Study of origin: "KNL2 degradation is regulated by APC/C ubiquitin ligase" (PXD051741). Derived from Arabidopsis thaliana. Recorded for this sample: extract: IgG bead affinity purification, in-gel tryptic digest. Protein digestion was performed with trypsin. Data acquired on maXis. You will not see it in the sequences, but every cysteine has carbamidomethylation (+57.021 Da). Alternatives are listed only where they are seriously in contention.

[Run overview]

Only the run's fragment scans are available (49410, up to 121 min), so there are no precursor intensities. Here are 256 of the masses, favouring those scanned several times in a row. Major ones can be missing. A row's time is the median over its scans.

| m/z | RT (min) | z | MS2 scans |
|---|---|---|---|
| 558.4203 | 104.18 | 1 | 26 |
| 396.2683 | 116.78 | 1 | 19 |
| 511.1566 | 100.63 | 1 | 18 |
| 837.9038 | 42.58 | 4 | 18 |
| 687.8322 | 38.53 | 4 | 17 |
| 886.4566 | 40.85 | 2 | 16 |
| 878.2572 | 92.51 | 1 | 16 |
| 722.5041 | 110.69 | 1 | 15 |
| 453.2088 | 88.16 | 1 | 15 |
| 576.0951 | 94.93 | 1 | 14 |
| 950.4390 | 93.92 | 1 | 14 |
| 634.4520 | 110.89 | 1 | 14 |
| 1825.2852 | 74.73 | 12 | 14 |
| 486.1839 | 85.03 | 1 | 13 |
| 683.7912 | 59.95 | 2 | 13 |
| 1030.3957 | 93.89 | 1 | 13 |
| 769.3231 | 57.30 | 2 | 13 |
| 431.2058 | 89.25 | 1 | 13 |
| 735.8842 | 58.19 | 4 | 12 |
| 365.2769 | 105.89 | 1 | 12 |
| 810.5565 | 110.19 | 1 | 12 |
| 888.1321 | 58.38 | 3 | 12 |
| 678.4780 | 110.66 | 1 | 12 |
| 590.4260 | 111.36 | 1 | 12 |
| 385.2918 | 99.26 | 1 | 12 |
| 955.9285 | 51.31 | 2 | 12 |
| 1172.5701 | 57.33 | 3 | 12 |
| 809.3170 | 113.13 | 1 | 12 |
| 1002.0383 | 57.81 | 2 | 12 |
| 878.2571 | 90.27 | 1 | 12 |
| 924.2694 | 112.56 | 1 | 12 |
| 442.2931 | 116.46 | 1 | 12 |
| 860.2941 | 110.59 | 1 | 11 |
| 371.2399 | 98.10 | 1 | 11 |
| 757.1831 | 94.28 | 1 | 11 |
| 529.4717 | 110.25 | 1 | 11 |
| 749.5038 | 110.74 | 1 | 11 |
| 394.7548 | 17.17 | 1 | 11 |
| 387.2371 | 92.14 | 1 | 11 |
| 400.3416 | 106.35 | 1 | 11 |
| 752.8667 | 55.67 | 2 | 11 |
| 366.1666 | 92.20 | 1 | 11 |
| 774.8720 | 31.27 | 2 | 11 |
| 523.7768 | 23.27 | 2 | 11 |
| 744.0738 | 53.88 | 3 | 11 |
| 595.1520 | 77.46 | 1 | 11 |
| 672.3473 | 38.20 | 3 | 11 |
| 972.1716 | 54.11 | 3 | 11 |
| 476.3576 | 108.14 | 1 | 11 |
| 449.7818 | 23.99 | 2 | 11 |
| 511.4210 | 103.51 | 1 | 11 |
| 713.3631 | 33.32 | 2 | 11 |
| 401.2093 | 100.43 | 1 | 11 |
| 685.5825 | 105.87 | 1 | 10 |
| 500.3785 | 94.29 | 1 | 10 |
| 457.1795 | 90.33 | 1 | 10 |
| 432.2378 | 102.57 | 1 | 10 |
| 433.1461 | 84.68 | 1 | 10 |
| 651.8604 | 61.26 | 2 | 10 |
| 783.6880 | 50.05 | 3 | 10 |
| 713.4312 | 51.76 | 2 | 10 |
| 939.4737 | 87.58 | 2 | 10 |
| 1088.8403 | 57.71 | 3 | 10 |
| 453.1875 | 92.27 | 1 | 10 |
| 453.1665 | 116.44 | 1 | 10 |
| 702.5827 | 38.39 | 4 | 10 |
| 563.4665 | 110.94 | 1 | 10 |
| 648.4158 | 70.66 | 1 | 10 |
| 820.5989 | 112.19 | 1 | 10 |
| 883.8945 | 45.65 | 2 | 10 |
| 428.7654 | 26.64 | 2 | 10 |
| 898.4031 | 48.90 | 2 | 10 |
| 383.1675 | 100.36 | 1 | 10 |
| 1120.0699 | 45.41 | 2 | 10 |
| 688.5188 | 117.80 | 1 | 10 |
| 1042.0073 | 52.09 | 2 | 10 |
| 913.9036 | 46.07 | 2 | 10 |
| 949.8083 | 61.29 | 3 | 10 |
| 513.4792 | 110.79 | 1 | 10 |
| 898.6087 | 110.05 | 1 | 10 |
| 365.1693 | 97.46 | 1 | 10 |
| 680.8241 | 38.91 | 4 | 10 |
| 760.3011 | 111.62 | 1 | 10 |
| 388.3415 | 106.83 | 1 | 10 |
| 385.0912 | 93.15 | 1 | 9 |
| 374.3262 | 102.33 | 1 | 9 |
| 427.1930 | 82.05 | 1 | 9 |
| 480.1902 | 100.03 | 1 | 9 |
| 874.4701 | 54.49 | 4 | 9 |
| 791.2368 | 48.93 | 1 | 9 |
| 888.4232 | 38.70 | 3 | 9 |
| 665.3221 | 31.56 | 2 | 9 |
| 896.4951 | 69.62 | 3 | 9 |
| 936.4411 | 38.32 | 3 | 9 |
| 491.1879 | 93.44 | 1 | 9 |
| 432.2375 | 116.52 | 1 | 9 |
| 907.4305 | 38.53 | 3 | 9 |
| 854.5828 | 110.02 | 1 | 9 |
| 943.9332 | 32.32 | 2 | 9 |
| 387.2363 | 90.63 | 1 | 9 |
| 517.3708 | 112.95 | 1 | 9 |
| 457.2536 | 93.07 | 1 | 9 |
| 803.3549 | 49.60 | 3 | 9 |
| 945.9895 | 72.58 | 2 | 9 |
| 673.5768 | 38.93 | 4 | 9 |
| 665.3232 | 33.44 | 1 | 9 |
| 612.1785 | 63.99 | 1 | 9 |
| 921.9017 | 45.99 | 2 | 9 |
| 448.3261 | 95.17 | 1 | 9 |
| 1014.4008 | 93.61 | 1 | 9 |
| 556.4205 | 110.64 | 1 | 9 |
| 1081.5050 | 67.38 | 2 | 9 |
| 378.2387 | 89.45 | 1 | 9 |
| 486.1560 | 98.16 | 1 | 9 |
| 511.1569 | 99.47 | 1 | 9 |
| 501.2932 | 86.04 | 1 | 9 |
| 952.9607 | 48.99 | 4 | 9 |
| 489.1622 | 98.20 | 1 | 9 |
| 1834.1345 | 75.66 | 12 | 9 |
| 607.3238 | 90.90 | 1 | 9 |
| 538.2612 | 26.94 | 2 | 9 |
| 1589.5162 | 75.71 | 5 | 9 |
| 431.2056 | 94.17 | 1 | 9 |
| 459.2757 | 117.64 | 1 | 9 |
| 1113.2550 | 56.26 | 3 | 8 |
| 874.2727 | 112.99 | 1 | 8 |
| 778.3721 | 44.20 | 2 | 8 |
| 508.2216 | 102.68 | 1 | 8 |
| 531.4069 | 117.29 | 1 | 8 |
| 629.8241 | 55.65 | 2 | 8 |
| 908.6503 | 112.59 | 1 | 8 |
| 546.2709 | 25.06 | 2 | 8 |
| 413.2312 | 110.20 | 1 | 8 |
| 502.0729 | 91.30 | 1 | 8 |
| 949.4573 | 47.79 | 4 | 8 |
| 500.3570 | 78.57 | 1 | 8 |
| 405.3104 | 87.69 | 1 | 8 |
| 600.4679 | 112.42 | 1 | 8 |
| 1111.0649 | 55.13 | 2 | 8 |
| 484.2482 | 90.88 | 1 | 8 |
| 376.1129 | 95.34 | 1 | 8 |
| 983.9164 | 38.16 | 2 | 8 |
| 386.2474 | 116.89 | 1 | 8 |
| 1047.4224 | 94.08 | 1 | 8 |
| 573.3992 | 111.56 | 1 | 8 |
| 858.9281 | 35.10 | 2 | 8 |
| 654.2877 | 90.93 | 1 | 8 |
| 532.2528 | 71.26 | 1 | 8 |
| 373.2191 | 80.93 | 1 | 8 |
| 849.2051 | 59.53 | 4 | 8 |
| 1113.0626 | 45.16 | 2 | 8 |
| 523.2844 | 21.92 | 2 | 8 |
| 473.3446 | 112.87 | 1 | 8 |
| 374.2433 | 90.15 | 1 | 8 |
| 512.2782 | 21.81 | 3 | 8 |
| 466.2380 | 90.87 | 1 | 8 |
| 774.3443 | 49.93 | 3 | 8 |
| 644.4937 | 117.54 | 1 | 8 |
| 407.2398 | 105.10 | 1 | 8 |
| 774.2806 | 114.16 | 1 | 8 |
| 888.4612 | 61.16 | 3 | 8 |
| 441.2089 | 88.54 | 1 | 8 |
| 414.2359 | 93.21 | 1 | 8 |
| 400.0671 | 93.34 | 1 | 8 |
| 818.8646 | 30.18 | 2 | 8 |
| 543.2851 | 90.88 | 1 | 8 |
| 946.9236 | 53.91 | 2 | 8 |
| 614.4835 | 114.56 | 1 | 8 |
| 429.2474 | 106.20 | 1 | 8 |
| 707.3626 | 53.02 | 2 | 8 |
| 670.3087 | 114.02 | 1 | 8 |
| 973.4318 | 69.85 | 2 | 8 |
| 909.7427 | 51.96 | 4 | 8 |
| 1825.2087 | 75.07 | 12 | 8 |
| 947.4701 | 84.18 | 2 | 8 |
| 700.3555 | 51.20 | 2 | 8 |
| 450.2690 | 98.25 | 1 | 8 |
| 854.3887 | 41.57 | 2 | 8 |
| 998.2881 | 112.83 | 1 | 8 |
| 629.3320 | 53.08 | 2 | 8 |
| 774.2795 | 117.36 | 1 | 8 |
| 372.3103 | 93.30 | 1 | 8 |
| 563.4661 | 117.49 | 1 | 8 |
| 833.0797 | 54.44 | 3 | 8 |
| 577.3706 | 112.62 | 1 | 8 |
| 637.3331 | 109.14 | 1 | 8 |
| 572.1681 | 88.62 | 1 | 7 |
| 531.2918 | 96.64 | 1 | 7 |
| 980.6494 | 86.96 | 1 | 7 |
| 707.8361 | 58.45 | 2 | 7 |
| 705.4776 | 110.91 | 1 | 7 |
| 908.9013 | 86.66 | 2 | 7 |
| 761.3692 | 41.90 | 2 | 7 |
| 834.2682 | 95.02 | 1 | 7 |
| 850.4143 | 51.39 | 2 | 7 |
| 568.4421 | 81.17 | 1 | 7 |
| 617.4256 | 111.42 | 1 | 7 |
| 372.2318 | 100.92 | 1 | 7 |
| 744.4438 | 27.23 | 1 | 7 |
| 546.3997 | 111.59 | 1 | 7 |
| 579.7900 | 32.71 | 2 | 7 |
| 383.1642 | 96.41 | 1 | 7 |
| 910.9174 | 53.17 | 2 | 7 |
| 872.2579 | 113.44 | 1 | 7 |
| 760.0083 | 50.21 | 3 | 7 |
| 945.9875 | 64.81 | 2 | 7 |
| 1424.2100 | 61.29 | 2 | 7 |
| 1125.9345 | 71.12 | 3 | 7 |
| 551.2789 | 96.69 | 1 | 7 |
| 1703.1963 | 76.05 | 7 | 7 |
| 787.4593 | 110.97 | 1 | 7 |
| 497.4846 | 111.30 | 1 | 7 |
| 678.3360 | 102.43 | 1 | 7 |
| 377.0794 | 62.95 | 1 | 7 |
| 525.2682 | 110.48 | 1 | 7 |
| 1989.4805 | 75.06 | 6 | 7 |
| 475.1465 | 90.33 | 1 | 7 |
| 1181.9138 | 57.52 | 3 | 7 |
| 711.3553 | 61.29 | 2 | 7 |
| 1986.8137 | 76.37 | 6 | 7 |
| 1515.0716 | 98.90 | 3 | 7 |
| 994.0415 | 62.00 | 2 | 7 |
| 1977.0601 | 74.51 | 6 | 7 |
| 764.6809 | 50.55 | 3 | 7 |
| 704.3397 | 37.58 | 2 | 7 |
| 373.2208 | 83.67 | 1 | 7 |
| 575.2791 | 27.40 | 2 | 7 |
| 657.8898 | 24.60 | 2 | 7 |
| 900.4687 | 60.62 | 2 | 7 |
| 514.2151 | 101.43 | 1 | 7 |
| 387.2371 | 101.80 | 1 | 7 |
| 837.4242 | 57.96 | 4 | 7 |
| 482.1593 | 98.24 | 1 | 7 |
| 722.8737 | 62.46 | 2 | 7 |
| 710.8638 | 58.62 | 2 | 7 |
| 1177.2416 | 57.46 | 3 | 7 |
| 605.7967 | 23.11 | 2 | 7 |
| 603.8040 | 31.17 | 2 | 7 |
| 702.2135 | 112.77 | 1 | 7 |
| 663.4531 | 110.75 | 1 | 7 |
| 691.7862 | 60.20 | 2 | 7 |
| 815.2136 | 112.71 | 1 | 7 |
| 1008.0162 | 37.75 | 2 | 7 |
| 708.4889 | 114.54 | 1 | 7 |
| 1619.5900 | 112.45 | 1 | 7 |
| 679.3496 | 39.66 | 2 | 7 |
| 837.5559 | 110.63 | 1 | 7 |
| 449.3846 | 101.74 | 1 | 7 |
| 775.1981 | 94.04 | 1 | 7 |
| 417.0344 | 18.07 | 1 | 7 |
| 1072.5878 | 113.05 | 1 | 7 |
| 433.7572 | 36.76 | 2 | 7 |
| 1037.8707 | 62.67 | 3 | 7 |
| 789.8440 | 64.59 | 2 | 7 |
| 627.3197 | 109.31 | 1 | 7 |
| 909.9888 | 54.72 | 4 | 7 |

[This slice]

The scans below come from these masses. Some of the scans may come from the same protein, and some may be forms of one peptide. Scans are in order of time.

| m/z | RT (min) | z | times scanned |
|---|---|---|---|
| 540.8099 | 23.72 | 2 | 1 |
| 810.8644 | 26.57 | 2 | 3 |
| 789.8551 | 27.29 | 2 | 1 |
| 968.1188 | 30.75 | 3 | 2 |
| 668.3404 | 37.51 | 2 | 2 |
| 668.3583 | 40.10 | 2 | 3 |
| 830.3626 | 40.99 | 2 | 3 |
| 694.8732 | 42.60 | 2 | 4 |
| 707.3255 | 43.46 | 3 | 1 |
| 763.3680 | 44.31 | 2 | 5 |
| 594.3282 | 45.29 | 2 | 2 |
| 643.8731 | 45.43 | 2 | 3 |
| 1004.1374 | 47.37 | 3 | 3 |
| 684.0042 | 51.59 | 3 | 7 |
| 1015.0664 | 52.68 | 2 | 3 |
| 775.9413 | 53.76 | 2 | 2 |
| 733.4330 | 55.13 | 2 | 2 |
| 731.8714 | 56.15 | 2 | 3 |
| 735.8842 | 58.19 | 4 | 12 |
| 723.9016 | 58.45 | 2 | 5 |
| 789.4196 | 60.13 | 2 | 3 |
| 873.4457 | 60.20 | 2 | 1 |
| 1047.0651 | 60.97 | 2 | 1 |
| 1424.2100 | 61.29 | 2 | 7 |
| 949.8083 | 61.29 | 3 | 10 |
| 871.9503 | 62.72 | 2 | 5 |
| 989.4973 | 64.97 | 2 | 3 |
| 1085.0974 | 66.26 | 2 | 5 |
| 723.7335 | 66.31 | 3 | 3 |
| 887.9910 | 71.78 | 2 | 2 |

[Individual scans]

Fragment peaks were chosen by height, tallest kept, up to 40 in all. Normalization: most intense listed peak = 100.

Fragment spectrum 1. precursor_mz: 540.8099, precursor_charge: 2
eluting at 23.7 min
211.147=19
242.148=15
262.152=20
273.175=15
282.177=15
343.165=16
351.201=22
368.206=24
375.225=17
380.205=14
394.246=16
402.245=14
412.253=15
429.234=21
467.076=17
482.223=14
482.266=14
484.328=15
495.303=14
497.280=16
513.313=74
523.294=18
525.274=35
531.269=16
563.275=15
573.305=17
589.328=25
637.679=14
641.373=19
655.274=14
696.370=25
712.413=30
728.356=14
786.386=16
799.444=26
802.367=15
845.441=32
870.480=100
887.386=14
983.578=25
Leading candidate: PLASAVPQAAR
Conf.: firm
Assignments: 641.373 is y6+, 712.413 is y7+, 799.444 is y8+, 870.480 is y9+, 983.578 is y10+, 211.147 is b2+, 282.177 is b3+, 525.274 is y5-NH3+, 351.201 is b4-H2O+

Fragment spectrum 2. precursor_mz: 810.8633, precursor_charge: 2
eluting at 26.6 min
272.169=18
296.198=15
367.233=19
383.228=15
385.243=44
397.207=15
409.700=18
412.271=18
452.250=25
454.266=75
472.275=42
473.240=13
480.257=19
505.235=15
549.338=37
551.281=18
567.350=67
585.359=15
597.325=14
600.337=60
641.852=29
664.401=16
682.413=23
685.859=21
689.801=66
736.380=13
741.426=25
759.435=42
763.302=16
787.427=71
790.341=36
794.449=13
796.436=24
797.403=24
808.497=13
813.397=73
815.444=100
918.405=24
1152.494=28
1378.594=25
Leading candidate: ELPESFQGNNESNR
Conf.: good
Assignments: 505.235 is y4+, 790.341 is y7+, 918.405 is y8+, 1152.494 is y10+, 1378.594 is y12+, 689.801 is y12++

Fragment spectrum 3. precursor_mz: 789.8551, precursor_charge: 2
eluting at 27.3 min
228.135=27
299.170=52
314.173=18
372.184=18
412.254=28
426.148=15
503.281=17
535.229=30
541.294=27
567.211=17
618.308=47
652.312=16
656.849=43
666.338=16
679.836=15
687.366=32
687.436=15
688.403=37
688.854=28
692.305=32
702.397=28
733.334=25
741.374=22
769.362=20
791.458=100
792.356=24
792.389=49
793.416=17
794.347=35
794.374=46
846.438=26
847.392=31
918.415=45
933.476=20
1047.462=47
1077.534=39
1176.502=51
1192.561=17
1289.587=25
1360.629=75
Leading candidate: DAEADGSSGSPM[+15.9949]ALVR
Conf.: good
Assignments: 702.397 is y6+, 933.476 is y9+, 1077.534 is y11+, 1192.561 is y12+

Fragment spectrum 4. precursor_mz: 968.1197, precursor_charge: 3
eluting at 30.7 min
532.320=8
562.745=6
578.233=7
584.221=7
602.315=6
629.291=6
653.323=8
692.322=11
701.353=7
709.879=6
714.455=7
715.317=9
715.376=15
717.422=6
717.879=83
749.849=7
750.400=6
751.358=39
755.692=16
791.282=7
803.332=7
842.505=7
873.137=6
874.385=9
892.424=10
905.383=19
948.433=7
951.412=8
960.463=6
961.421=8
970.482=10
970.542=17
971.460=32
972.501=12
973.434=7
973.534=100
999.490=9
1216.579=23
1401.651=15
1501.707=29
Leading candidate: EESTTQQTPGQTIPSTPSSTTDPAPSTR
Conf.: tentative
Assignments: 1216.579 is y12+, 1501.707 is y15+, 751.358 is y15++, 999.490 is y20++, 905.383 is b8+, 1401.651 is b13+

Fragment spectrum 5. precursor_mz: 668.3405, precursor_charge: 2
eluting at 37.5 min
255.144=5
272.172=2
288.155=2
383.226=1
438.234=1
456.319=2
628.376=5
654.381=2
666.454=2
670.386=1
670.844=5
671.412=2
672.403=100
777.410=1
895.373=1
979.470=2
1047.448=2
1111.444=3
Leading candidate: GVSLDSPELYGAK
Conf.: good
Assignments: 438.234 is y4+, 777.410 is y7+, 979.470 is y9+

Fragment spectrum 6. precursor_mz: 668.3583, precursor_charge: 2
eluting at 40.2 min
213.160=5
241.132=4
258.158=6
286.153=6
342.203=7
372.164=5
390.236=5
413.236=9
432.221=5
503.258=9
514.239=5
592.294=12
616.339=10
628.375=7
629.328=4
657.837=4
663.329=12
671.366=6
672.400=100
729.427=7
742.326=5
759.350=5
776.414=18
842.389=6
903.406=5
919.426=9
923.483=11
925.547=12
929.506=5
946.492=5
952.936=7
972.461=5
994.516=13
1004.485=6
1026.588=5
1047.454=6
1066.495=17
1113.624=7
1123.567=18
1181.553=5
Leading candidate: VIEAFLASDAATK
Conf.: firm
Assignments: 390.236 is y4+, 592.294 is y6+, 663.329 is y7+, 776.414 is y8+, 923.483 is y9+, 994.516 is y10+, 1123.567 is y11+, 213.160 is b2+, 342.203 is b3+, 413.236 is b4+, 946.492 is b9+

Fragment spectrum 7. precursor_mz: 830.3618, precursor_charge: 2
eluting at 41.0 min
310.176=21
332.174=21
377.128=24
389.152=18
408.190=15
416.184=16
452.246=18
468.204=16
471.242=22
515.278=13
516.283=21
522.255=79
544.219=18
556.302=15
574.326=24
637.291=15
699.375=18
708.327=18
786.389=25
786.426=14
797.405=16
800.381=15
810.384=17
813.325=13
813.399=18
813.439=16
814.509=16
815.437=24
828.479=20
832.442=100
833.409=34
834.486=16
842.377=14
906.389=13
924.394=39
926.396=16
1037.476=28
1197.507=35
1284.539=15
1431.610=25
Leading candidate: EVFSCLDTADPDYK
Conf.: firm
Assignments: 310.176 is y2+, 522.255 is y4+, 924.394 is y8+, 1037.476 is y9+, 1197.507 is y10+, 1284.539 is y11+, 1431.610 is y12+, 906.389 is y8-H2O+

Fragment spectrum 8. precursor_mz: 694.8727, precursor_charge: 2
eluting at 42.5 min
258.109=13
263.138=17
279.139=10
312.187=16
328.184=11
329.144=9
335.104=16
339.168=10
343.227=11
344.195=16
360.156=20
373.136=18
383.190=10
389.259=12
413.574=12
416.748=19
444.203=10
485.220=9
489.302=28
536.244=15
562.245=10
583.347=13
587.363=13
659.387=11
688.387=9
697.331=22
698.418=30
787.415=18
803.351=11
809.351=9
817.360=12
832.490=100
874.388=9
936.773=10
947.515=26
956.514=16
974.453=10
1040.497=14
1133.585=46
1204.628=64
Leading candidate: AIAGEDPFVTGIAK
Conf.: good
Assignments: 489.302 is y5+, 832.490 is y8+, 416.748 is y8++, 947.515 is y9+, 1133.585 is y11+, 1204.628 is y12+, 1040.497 is b11-H2O+, 258.109 is internal-AGE, 344.195 is internal-PFV, 360.156 is internal-DPF, 373.136 is internal-AGED

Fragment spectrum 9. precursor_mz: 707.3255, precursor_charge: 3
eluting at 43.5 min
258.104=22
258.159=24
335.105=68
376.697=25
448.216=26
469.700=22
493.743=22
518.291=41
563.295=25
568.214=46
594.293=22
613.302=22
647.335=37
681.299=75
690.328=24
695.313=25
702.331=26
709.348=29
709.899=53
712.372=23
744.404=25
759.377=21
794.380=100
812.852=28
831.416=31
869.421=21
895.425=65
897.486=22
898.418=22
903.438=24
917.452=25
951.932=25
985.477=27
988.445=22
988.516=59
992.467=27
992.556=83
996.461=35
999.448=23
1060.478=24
Leading candidate: HEWDILTNDTTM[+15.9949]EETIR
Conf.: good
Assignments: 518.291 is y4+, 647.335 is y5+, 996.461 is y8+, 568.214 is b4+, 681.299 is b5+, 794.380 is b6+, 895.425 is b7+, 448.216 is b7++, 831.416 is y7-CH4SO+, 1060.478 is p++

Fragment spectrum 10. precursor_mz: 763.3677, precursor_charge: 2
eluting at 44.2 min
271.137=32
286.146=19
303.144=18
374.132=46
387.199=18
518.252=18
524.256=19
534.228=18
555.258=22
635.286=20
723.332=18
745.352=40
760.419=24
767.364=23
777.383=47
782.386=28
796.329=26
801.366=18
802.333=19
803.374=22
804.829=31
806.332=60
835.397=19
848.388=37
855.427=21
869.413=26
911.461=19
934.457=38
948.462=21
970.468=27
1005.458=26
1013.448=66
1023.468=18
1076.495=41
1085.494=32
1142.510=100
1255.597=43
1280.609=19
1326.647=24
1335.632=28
Leading candidate: AQALGDTSSLEFMR
Conf.: firm
Assignments: 782.386 is y6+, 869.413 is y7+, 970.468 is y8+, 1085.494 is y9+, 1142.510 is y10+, 1255.597 is y11+, 1326.647 is y12+, 271.137 is b3+

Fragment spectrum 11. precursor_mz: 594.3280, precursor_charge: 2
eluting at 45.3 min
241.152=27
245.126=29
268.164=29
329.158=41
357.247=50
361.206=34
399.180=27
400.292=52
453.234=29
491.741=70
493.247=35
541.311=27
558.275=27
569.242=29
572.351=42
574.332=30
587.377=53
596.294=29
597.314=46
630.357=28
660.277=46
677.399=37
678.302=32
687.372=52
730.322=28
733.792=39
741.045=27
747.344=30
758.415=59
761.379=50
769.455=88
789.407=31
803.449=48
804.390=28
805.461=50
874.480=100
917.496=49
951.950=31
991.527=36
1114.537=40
Leading candidate: EAIASELLDVK
Conf.: good
Assignments: 361.206 is y3+, 587.377 is y5+, 803.449 is y7+, 874.480 is y8+

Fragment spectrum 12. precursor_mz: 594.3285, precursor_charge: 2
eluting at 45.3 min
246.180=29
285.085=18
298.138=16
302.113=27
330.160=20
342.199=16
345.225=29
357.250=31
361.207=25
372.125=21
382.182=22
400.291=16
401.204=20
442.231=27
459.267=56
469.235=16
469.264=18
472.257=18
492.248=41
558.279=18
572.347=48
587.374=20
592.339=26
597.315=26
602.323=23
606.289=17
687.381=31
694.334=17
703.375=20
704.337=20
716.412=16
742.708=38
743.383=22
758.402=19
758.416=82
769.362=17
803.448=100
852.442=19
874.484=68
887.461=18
The same precursor as scan 11 and at about the same time. Shared peaks include that scan's y3+, y5+, y7+ and y8+.
Leading candidate: EAIASELLDVK
Conf.: firm
Assignments: 246.180 is y2+, 361.207 is y3+, 587.374 is y5+, 716.412 is y6+, 803.448 is y7+, 874.484 is y8+, 342.199 is internal-LLD, 401.204 is internal-IASE

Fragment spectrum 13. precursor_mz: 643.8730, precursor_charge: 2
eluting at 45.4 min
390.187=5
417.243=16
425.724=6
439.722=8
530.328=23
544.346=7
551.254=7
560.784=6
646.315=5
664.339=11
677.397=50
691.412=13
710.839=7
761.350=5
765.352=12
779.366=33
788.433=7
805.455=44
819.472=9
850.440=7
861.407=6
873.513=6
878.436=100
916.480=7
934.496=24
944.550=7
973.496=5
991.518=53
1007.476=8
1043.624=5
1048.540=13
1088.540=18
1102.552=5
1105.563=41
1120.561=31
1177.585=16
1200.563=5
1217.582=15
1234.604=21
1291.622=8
Leading candidate: SGVVASLIAVSQR
Conf.: good
Assignments: 873.513 is y8+, 944.550 is y9+, 1043.624 is y10+

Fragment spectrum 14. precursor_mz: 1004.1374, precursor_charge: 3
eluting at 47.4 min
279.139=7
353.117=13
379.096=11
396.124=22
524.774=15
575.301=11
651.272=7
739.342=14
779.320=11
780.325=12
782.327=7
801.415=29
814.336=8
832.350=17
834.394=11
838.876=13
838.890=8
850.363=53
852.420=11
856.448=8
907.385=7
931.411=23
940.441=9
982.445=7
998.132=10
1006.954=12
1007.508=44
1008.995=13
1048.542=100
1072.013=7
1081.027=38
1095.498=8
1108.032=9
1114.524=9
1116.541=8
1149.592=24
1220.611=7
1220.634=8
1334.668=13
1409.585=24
Leading candidate: M[+15.9949]VSTSEQAPSSSSNPGINATPVLDFSGGTR
Conf.: good
Assignments: 739.342 is y7+, 852.420 is y8+, 1048.542 is y10+, 524.774 is y10++, 1149.592 is y11+, 575.301 is y11++, 1220.634 is y12+, 1334.668 is y13+, 801.415 is y16++, 1081.027 is y22++, 1116.541 is y23++, 651.272 is b6+, 779.320 is b7+, 850.363 is b8+, 1409.585 is b14+, 1072.013 is y22-H2O++, 1108.032 is y23-NH3++, 832.350 is b8-H2O+, 998.132 is p-H2O+++

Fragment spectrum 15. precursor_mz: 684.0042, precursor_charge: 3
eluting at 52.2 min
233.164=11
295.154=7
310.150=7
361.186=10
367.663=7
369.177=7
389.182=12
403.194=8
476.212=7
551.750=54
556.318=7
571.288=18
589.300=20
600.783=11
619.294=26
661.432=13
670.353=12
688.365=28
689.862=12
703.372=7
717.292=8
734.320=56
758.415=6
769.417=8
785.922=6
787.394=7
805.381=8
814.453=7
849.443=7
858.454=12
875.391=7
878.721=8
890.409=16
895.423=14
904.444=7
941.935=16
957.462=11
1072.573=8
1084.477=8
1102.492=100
Leading candidate: FLPSGFSIVPDGVN[+0.9840]GSYHR
Conf.: good
Assignments: 619.294 is y5+, 310.150 is y5++, 734.320 is y6+, 367.663 is y6++, 890.409 is y8+, 1102.492 is y10+, 551.750 is y10++, 895.423 is y17++, 849.443 is b8+, 295.154 is y2-NH3+, 717.292 is y6-NH3+, 1084.477 is y10-H2O+, 233.164 is a2+, 369.177 is internal-VPDG, 389.182 is internal-PSGF, 476.212 is internal-PSGFS, 589.300 is internal-PSGFSI

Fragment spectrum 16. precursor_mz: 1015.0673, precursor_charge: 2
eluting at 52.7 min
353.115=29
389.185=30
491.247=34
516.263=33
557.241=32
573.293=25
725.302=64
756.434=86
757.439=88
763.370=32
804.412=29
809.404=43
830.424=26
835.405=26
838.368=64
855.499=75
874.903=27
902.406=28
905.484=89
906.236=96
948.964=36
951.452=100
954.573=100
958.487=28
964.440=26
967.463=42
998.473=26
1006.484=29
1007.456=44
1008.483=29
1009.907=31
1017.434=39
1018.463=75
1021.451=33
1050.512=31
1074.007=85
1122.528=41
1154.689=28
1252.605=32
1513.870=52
Leading candidate: VITSDPYVTVVVPQATLAR
Conf.: good
Assignments: 756.434 is y7+, 855.499 is y8+, 954.573 is y9+, 1154.689 is y11+, 1513.870 is y14+, 757.439 is y14++, 516.263 is b5+, 958.487 is b9-H2O+

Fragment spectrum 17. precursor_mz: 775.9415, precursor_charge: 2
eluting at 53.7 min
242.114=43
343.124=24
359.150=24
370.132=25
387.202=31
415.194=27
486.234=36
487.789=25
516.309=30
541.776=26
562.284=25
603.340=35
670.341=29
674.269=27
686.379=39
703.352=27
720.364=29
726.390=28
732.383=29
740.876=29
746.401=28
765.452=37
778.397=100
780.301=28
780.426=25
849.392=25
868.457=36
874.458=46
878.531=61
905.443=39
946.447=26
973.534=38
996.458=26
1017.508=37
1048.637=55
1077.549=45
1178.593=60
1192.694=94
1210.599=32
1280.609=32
Leading candidate: VGTTGSGLLTQYLLK
Conf.: good
Assignments: 765.452 is y6+, 878.531 is y7+, 1048.637 is y9+, 1192.694 is y11+, 1178.593 is b12+, 516.309 is y9-NH3++

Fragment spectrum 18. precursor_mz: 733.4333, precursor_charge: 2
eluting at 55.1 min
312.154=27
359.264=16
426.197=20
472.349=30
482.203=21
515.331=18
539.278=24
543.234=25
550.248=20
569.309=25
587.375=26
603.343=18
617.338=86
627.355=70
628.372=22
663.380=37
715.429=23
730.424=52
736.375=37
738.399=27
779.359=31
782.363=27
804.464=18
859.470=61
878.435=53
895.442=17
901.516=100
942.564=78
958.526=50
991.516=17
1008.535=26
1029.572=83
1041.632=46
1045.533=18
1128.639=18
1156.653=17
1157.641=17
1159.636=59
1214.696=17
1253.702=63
Leading candidate: LVPDVNIQDIVIK
Conf.: firm
Assignments: 359.264 is y3+, 472.349 is y4+, 587.375 is y5+, 715.429 is y6+, 942.564 is y8+, 1041.632 is y9+, 1156.653 is y10+, 1253.702 is y11+, 627.355 is y11++, 312.154 is internal-VPD, 426.197 is internal-PDVN, 539.278 is internal-PDVNI

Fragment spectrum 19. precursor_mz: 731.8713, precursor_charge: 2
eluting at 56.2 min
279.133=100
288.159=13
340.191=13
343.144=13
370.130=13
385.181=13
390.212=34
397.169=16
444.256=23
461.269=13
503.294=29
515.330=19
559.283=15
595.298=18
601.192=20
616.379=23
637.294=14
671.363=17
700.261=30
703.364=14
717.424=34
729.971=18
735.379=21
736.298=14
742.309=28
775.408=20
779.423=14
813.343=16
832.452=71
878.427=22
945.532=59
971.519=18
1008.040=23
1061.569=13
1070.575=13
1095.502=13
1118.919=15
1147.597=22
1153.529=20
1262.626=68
Leading candidate: SLDSDLDTLLSQR
Conf.: firm
Assignments: 390.212 is y3+, 503.294 is y4+, 616.379 is y5+, 717.424 is y6+, 832.452 is y7+, 945.532 is y8+, 1147.597 is y10+, 1262.626 is y11+, 288.159 is a3+

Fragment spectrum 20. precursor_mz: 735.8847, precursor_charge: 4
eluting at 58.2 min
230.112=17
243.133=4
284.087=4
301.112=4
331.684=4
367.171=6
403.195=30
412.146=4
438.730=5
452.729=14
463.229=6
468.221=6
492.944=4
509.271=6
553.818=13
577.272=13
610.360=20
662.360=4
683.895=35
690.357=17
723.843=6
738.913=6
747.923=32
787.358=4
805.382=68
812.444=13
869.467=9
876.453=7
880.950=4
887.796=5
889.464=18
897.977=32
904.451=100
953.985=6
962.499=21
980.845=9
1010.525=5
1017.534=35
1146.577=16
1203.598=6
Leading candidate: unknown

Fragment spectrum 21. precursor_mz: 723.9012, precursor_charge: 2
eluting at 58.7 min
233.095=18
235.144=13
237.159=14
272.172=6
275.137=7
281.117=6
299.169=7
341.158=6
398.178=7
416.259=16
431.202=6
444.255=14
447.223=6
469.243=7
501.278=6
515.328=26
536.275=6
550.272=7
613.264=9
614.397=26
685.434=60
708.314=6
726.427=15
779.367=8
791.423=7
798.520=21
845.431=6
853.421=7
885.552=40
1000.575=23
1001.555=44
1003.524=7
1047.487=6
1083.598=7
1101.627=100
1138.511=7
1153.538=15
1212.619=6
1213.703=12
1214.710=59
Leading candidate: TMITDSLAVVLQR
Conf.: firm
Assignments: 416.259 is y3+, 515.328 is y4+, 614.397 is y5+, 685.434 is y6+, 798.520 is y7+, 885.552 is y8+, 1000.575 is y9+, 1101.627 is y10+, 1214.710 is y11+, 233.095 is b2+, 447.223 is b4+, 1083.598 is y10-H2O+

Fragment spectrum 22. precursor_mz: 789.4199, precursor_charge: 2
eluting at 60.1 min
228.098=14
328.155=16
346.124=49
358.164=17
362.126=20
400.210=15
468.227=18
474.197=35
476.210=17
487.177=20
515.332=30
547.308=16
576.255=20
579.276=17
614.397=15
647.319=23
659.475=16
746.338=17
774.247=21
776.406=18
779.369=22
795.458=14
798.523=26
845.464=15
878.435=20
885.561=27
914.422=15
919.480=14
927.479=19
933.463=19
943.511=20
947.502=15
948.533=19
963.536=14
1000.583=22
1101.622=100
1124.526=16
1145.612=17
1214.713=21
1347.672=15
Relative to scan 21, this peptide measures about 131.04 Da heavier. Recurring here: scan 21's y4+, y5+, y7+, y8+, y9+, y10+ and y11+.
Leading candidate: MTMITDSLAVVLQR
Conf.: firm
Assignments: 515.332 is y4+, 614.397 is y5+, 798.523 is y7+, 885.561 is y8+, 1000.583 is y9+, 1101.622 is y10+, 1214.713 is y11+, 346.124 is b3-H2O+

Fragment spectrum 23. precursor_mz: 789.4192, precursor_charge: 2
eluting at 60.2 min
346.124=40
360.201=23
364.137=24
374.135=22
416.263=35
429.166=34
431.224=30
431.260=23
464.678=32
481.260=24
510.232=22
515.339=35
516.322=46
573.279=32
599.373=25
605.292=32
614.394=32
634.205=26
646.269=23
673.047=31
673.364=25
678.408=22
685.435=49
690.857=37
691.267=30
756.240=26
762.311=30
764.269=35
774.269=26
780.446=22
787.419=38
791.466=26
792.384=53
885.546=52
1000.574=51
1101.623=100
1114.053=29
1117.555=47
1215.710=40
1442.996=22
The same precursor as scan 22 and at about the same time. The peaks in common include scan 22's y4+, y5+, y8+, y9+ and y10+.
Leading candidate: MTMITDSLAVVLQR
Conf.: firm
Assignments: 416.263 is y3+, 515.339 is y4+, 614.394 is y5+, 685.435 is y6+, 885.546 is y8+, 1000.574 is y9+, 1101.623 is y10+, 364.137 is b3+, 346.124 is b3-H2O+, 762.311 is b7-H2O+

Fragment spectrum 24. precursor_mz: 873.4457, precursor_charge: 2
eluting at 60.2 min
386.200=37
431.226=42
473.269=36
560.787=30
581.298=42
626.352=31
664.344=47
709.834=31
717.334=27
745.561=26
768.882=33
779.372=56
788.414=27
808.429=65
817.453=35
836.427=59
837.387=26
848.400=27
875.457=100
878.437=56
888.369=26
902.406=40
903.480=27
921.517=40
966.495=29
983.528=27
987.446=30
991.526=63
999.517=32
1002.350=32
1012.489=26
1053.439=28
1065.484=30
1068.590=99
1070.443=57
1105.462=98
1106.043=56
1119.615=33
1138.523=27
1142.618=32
Leading candidate: not identified

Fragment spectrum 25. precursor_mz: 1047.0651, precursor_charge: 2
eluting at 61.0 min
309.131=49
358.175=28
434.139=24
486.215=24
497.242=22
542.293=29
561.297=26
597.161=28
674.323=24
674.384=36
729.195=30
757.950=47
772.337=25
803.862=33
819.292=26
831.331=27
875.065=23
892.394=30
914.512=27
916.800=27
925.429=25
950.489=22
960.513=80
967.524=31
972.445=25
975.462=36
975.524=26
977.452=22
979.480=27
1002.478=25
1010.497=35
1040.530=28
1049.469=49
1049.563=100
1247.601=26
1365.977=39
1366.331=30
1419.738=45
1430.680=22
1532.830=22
Leading candidate: FQSVVITSGTLSPIDLYPR
Conf.: tentative
Assignments: 960.513 is y8+, 1419.738 is y13+, 1532.830 is y14+, 561.297 is b5+, 674.384 is b6+

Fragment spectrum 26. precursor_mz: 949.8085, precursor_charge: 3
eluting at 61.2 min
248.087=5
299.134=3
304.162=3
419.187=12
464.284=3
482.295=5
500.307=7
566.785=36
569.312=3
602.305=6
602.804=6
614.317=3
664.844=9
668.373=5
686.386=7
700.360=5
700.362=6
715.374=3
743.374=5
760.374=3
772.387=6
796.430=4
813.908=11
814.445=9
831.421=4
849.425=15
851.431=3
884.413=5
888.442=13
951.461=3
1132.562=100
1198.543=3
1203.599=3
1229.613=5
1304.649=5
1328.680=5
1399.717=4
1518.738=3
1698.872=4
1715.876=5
Leading candidate: VTVSLWQGETQVASGTAPFGGEIIDER
Conf.: firm
Assignments: 304.162 is y2+, 419.187 is y3+, 831.421 is y7+, 888.442 is y8+, 1132.562 is y10+, 566.785 is y10++, 1203.599 is y11+, 602.305 is y11++, 1304.649 is y12+, 760.374 is y15++, 500.307 is b5+, 686.386 is b6+, 814.445 is b7+, 1229.613 is b11+, 1328.680 is b12+, 1399.717 is b13+, 482.295 is b5-H2O+, 668.373 is b6-H2O+, 796.430 is b7-H2O+, 602.804 is y11++ 13C

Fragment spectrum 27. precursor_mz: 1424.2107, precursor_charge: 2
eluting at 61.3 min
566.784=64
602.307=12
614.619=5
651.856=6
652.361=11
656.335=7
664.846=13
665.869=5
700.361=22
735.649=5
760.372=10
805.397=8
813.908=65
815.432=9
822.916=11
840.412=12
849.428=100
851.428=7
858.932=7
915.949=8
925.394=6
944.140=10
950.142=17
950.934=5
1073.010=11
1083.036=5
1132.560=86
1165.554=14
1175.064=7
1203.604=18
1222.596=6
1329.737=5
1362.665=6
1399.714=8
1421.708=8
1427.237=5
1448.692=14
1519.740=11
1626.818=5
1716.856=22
Same neutral mass as scan 26, at another charge and at about the same time. The peaks in common include that scan's b13+, y10+, y11+ and y15++.
Leading candidate: VTVSLWQGETQVASGTAPFGGEIIDER
Conf.: tentative
Assignments: 1132.560 is y10+, 1203.604 is y11+, 1448.692 is y14+, 1519.740 is y15+, 760.372 is y15++, 1399.714 is b13+, 915.949 is y18-NH3++, 1073.010 is y21-NH3++, 1165.554 is y22-H2O++, 1222.596 is y23-NH3++, 1626.818 is b16-H2O+

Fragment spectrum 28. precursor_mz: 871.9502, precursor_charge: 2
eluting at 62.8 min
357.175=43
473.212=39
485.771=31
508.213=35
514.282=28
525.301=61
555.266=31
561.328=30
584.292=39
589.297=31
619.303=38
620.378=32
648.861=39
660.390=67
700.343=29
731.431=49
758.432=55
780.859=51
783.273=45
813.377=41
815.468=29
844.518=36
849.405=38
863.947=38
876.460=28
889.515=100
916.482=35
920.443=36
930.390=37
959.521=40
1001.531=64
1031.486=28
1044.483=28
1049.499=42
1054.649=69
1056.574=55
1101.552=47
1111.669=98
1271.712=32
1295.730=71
Leading candidate: DLGGECGPILAVETALK
Conf.: good
Assignments: 561.328 is y5+, 660.390 is y6+, 731.431 is y7+, 844.518 is y8+, 1054.649 is y10+, 1111.669 is y11+, 1271.712 is y12+, 357.175 is internal-LGGE

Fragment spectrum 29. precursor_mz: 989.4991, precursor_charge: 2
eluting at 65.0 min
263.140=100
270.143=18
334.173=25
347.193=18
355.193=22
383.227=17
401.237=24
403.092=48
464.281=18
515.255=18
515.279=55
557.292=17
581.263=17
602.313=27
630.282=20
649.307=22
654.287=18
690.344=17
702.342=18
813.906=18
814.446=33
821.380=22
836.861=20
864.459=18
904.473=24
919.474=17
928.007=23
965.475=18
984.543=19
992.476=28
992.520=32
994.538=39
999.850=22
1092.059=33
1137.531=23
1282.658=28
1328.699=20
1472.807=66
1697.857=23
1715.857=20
Against scan 26, this peptide measures about 869.42 Da lighter. The peaks in common include that scan's b7+ and b12+. Shifted by that mass: scan 26's y10+ to 263.140 (y2+ here), y11+ to 334.173 (y3+ here).
Leading candidate: VTVSLWQGETQVASGTAPF
Conf.: tentative
Assignments: 263.140 is y2+, 334.173 is y3+, 814.446 is b7+, 1328.699 is b12+, 1715.857 is b17+, 1697.857 is b17-H2O+, 270.143 is internal-TAP, 401.237 is internal-TVSL

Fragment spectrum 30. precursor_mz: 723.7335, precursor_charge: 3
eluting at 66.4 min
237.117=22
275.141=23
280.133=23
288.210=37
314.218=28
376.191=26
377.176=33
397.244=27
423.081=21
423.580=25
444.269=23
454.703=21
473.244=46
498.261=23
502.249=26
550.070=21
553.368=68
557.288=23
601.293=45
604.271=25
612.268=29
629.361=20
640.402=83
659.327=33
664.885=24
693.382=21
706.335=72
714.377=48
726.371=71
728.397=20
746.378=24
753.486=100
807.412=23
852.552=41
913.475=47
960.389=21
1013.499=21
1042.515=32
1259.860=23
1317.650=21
Leading candidate: SGSLQQIQAEFQVISPLVPK
Conf.: good
Assignments: 553.368 is y5+, 640.402 is y6+, 753.486 is y7+, 852.552 is y8+, 601.293 is b6+, 714.377 is b7+, 913.475 is b9+, 1042.515 is b10+, 1317.650 is b12+, 397.244 is internal-VISP

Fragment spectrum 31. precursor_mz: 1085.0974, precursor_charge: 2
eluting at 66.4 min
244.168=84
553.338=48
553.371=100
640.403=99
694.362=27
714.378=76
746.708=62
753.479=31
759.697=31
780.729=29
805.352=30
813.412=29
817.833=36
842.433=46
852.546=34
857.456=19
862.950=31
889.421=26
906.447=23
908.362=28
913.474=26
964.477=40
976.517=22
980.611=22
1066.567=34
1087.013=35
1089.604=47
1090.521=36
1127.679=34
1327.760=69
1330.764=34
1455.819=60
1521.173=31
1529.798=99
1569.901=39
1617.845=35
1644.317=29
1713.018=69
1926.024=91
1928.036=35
The same neutral mass as scan 30, in a different charge state and at about the same time. The peaks in common include that scan's b7+, b9+, y5+, y6+, y7+ and y8+.
Leading candidate: SGSLQQIQAEFQVISPLVPK
Conf.: firm
Assignments: 244.168 is y2+, 553.371 is y5+, 640.403 is y6+, 753.479 is y7+, 852.546 is y8+, 980.611 is y9+, 1127.679 is y10+, 1327.760 is y12+, 1455.819 is y13+, 714.378 is b7+, 842.433 is b8+, 913.474 is b9+, 1529.798 is b14+, 1926.024 is b18+

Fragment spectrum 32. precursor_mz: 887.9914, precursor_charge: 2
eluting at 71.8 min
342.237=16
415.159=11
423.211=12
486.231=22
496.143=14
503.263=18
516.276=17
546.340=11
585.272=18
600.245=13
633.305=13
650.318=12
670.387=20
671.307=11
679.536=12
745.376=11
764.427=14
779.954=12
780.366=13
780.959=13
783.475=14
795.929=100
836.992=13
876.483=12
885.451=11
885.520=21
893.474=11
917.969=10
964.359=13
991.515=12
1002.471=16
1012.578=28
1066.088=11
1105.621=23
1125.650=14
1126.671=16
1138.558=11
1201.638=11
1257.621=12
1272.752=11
Leading candidate: VAAFNFLQTLLQQGPK
Conf.: good
Assignments: 670.387 is y6+, 783.475 is y7+, 1012.578 is y9+, 1125.650 is y10+, 1272.752 is y11+, 503.263 is b5+, 650.318 is b6+, 1105.621 is b10+, 486.231 is b5-NH3+, 633.305 is b6-NH3+, 1201.638 is b11-NH3+

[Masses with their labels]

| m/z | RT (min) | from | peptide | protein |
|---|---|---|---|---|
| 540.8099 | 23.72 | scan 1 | PLASAVPQAAR | RING-type E3 ubiquitin transferase (A0A7G2EW26) |
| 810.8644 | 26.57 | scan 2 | ELPESFQGNNESNR | MTA |
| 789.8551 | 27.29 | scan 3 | DAEADGSSGSPM[+15.9949]ALVR | MTA |
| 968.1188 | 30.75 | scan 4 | EESTTQQTPGQTIPSTPSSTTDPAPSTR (uncertain) | Ubiquitin-like domain-containing protein (A0A5S9Y728), if the peptide is right |
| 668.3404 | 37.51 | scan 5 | GVSLDSPELYGAK | APUM23 |
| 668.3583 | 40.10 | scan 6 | VIEAFLASDAATK | APUM23 |
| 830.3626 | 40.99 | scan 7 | EVFSCLDTADPDYK | HAT |
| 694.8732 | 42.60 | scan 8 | AIAGEDPFVTGIAK | HAT |
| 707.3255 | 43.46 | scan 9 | HEWDILTNDTTM[+15.9949]EETIR | HDG6 |
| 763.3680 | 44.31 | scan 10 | AQALGDTSSLEFMR | HSP90-5 |
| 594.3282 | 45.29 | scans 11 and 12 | EAIASELLDVK | APUM23 |
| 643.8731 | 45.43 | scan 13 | SGVVASLIAVSQR | APUM23 |
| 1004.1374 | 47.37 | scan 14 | M[+15.9949]VSTSEQAPSSSSNPGINATPVLDFSGGTR | HDG6 |
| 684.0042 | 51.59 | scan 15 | FLPSGFSIVPDGVN[+0.9840]GSYHR | HDG6 |
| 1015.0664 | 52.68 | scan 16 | VITSDPYVTVVVPQATLAR | PLDDELTA |
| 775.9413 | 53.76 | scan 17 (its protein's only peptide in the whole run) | VGTTGSGLLTQYLLK | Uncharacterized protein (A0A178W283) (rests on one peptide) |
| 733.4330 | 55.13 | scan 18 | LVPDVNIQDIVIK | hypothetical protein (A0A7G2EPM8) |
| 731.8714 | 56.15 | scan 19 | SLDSDLDTLLSQR | COG4 |
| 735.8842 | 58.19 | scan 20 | unlabelled | - |
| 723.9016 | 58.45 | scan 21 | TMITDSLAVVLQR | lacZ |
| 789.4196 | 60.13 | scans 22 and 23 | MTMITDSLAVVLQR | lacZ |
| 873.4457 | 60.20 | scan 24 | unlabelled | - |
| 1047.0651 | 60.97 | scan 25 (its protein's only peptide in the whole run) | FQSVVITSGTLSPIDLYPR (uncertain) | XPD, if the peptide is right (rests on one peptide) |
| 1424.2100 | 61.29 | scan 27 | VTVSLWQGETQVASGTAPFGGEIIDER (uncertain) | lacZ, if the peptide is right |
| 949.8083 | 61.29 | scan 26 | VTVSLWQGETQVASGTAPFGGEIIDER | lacZ |
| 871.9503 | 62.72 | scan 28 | DLGGECGPILAVETALK | MTA |
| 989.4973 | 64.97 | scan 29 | VTVSLWQGETQVASGTAPF (uncertain) | lacZ, if the peptide is right |
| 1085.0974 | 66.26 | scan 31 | SGSLQQIQAEFQVISPLVPK | HDG6 |
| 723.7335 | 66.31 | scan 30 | SGSLQQIQAEFQVISPLVPK | HDG6 |
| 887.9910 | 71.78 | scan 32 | VAAFNFLQTLLQQGPK | CLASP |

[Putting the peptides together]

- Scans 2, 3 and 28: 3 peptides of N(6)-adenosine-methyltransferase MT-A70-like (MTA, O82486). These scans cover residues 108-123, 164-180 and 215-228 of its 685 residues.
- Scans 5, 6, 11, 12 and 13: 4 peptides of Pumilio homolog 23 (APUM23, Q9C552). These scans cover residues 234-246, 433-445, 544-556 and 595-605 of its 753 residues.
- Scans 7 and 8: 2 peptides of Zinc finger BED domain-containing protein DAYSLEEPER (HAT, Q9M2N5). These scans cover residues 414-427 and 480-493 of its 696 residues.
- Scans 9, 14, 15, 30 and 31: 4 peptides of Homeobox-leucine zipper protein HDG6 (HDG6, Q9FVI6). These scans cover residues 175-204, 320-339, 540-556 and 616-634 of its 686 residues.
- Scans 21, 22, 23 and 26: 3 peptides of Beta-galactosidase (lacZ, P00722, Escherichia coli). These scans cover residues 1-14 and 257-283 of its 1024 residues. Scans 27 and 29 may belong here too.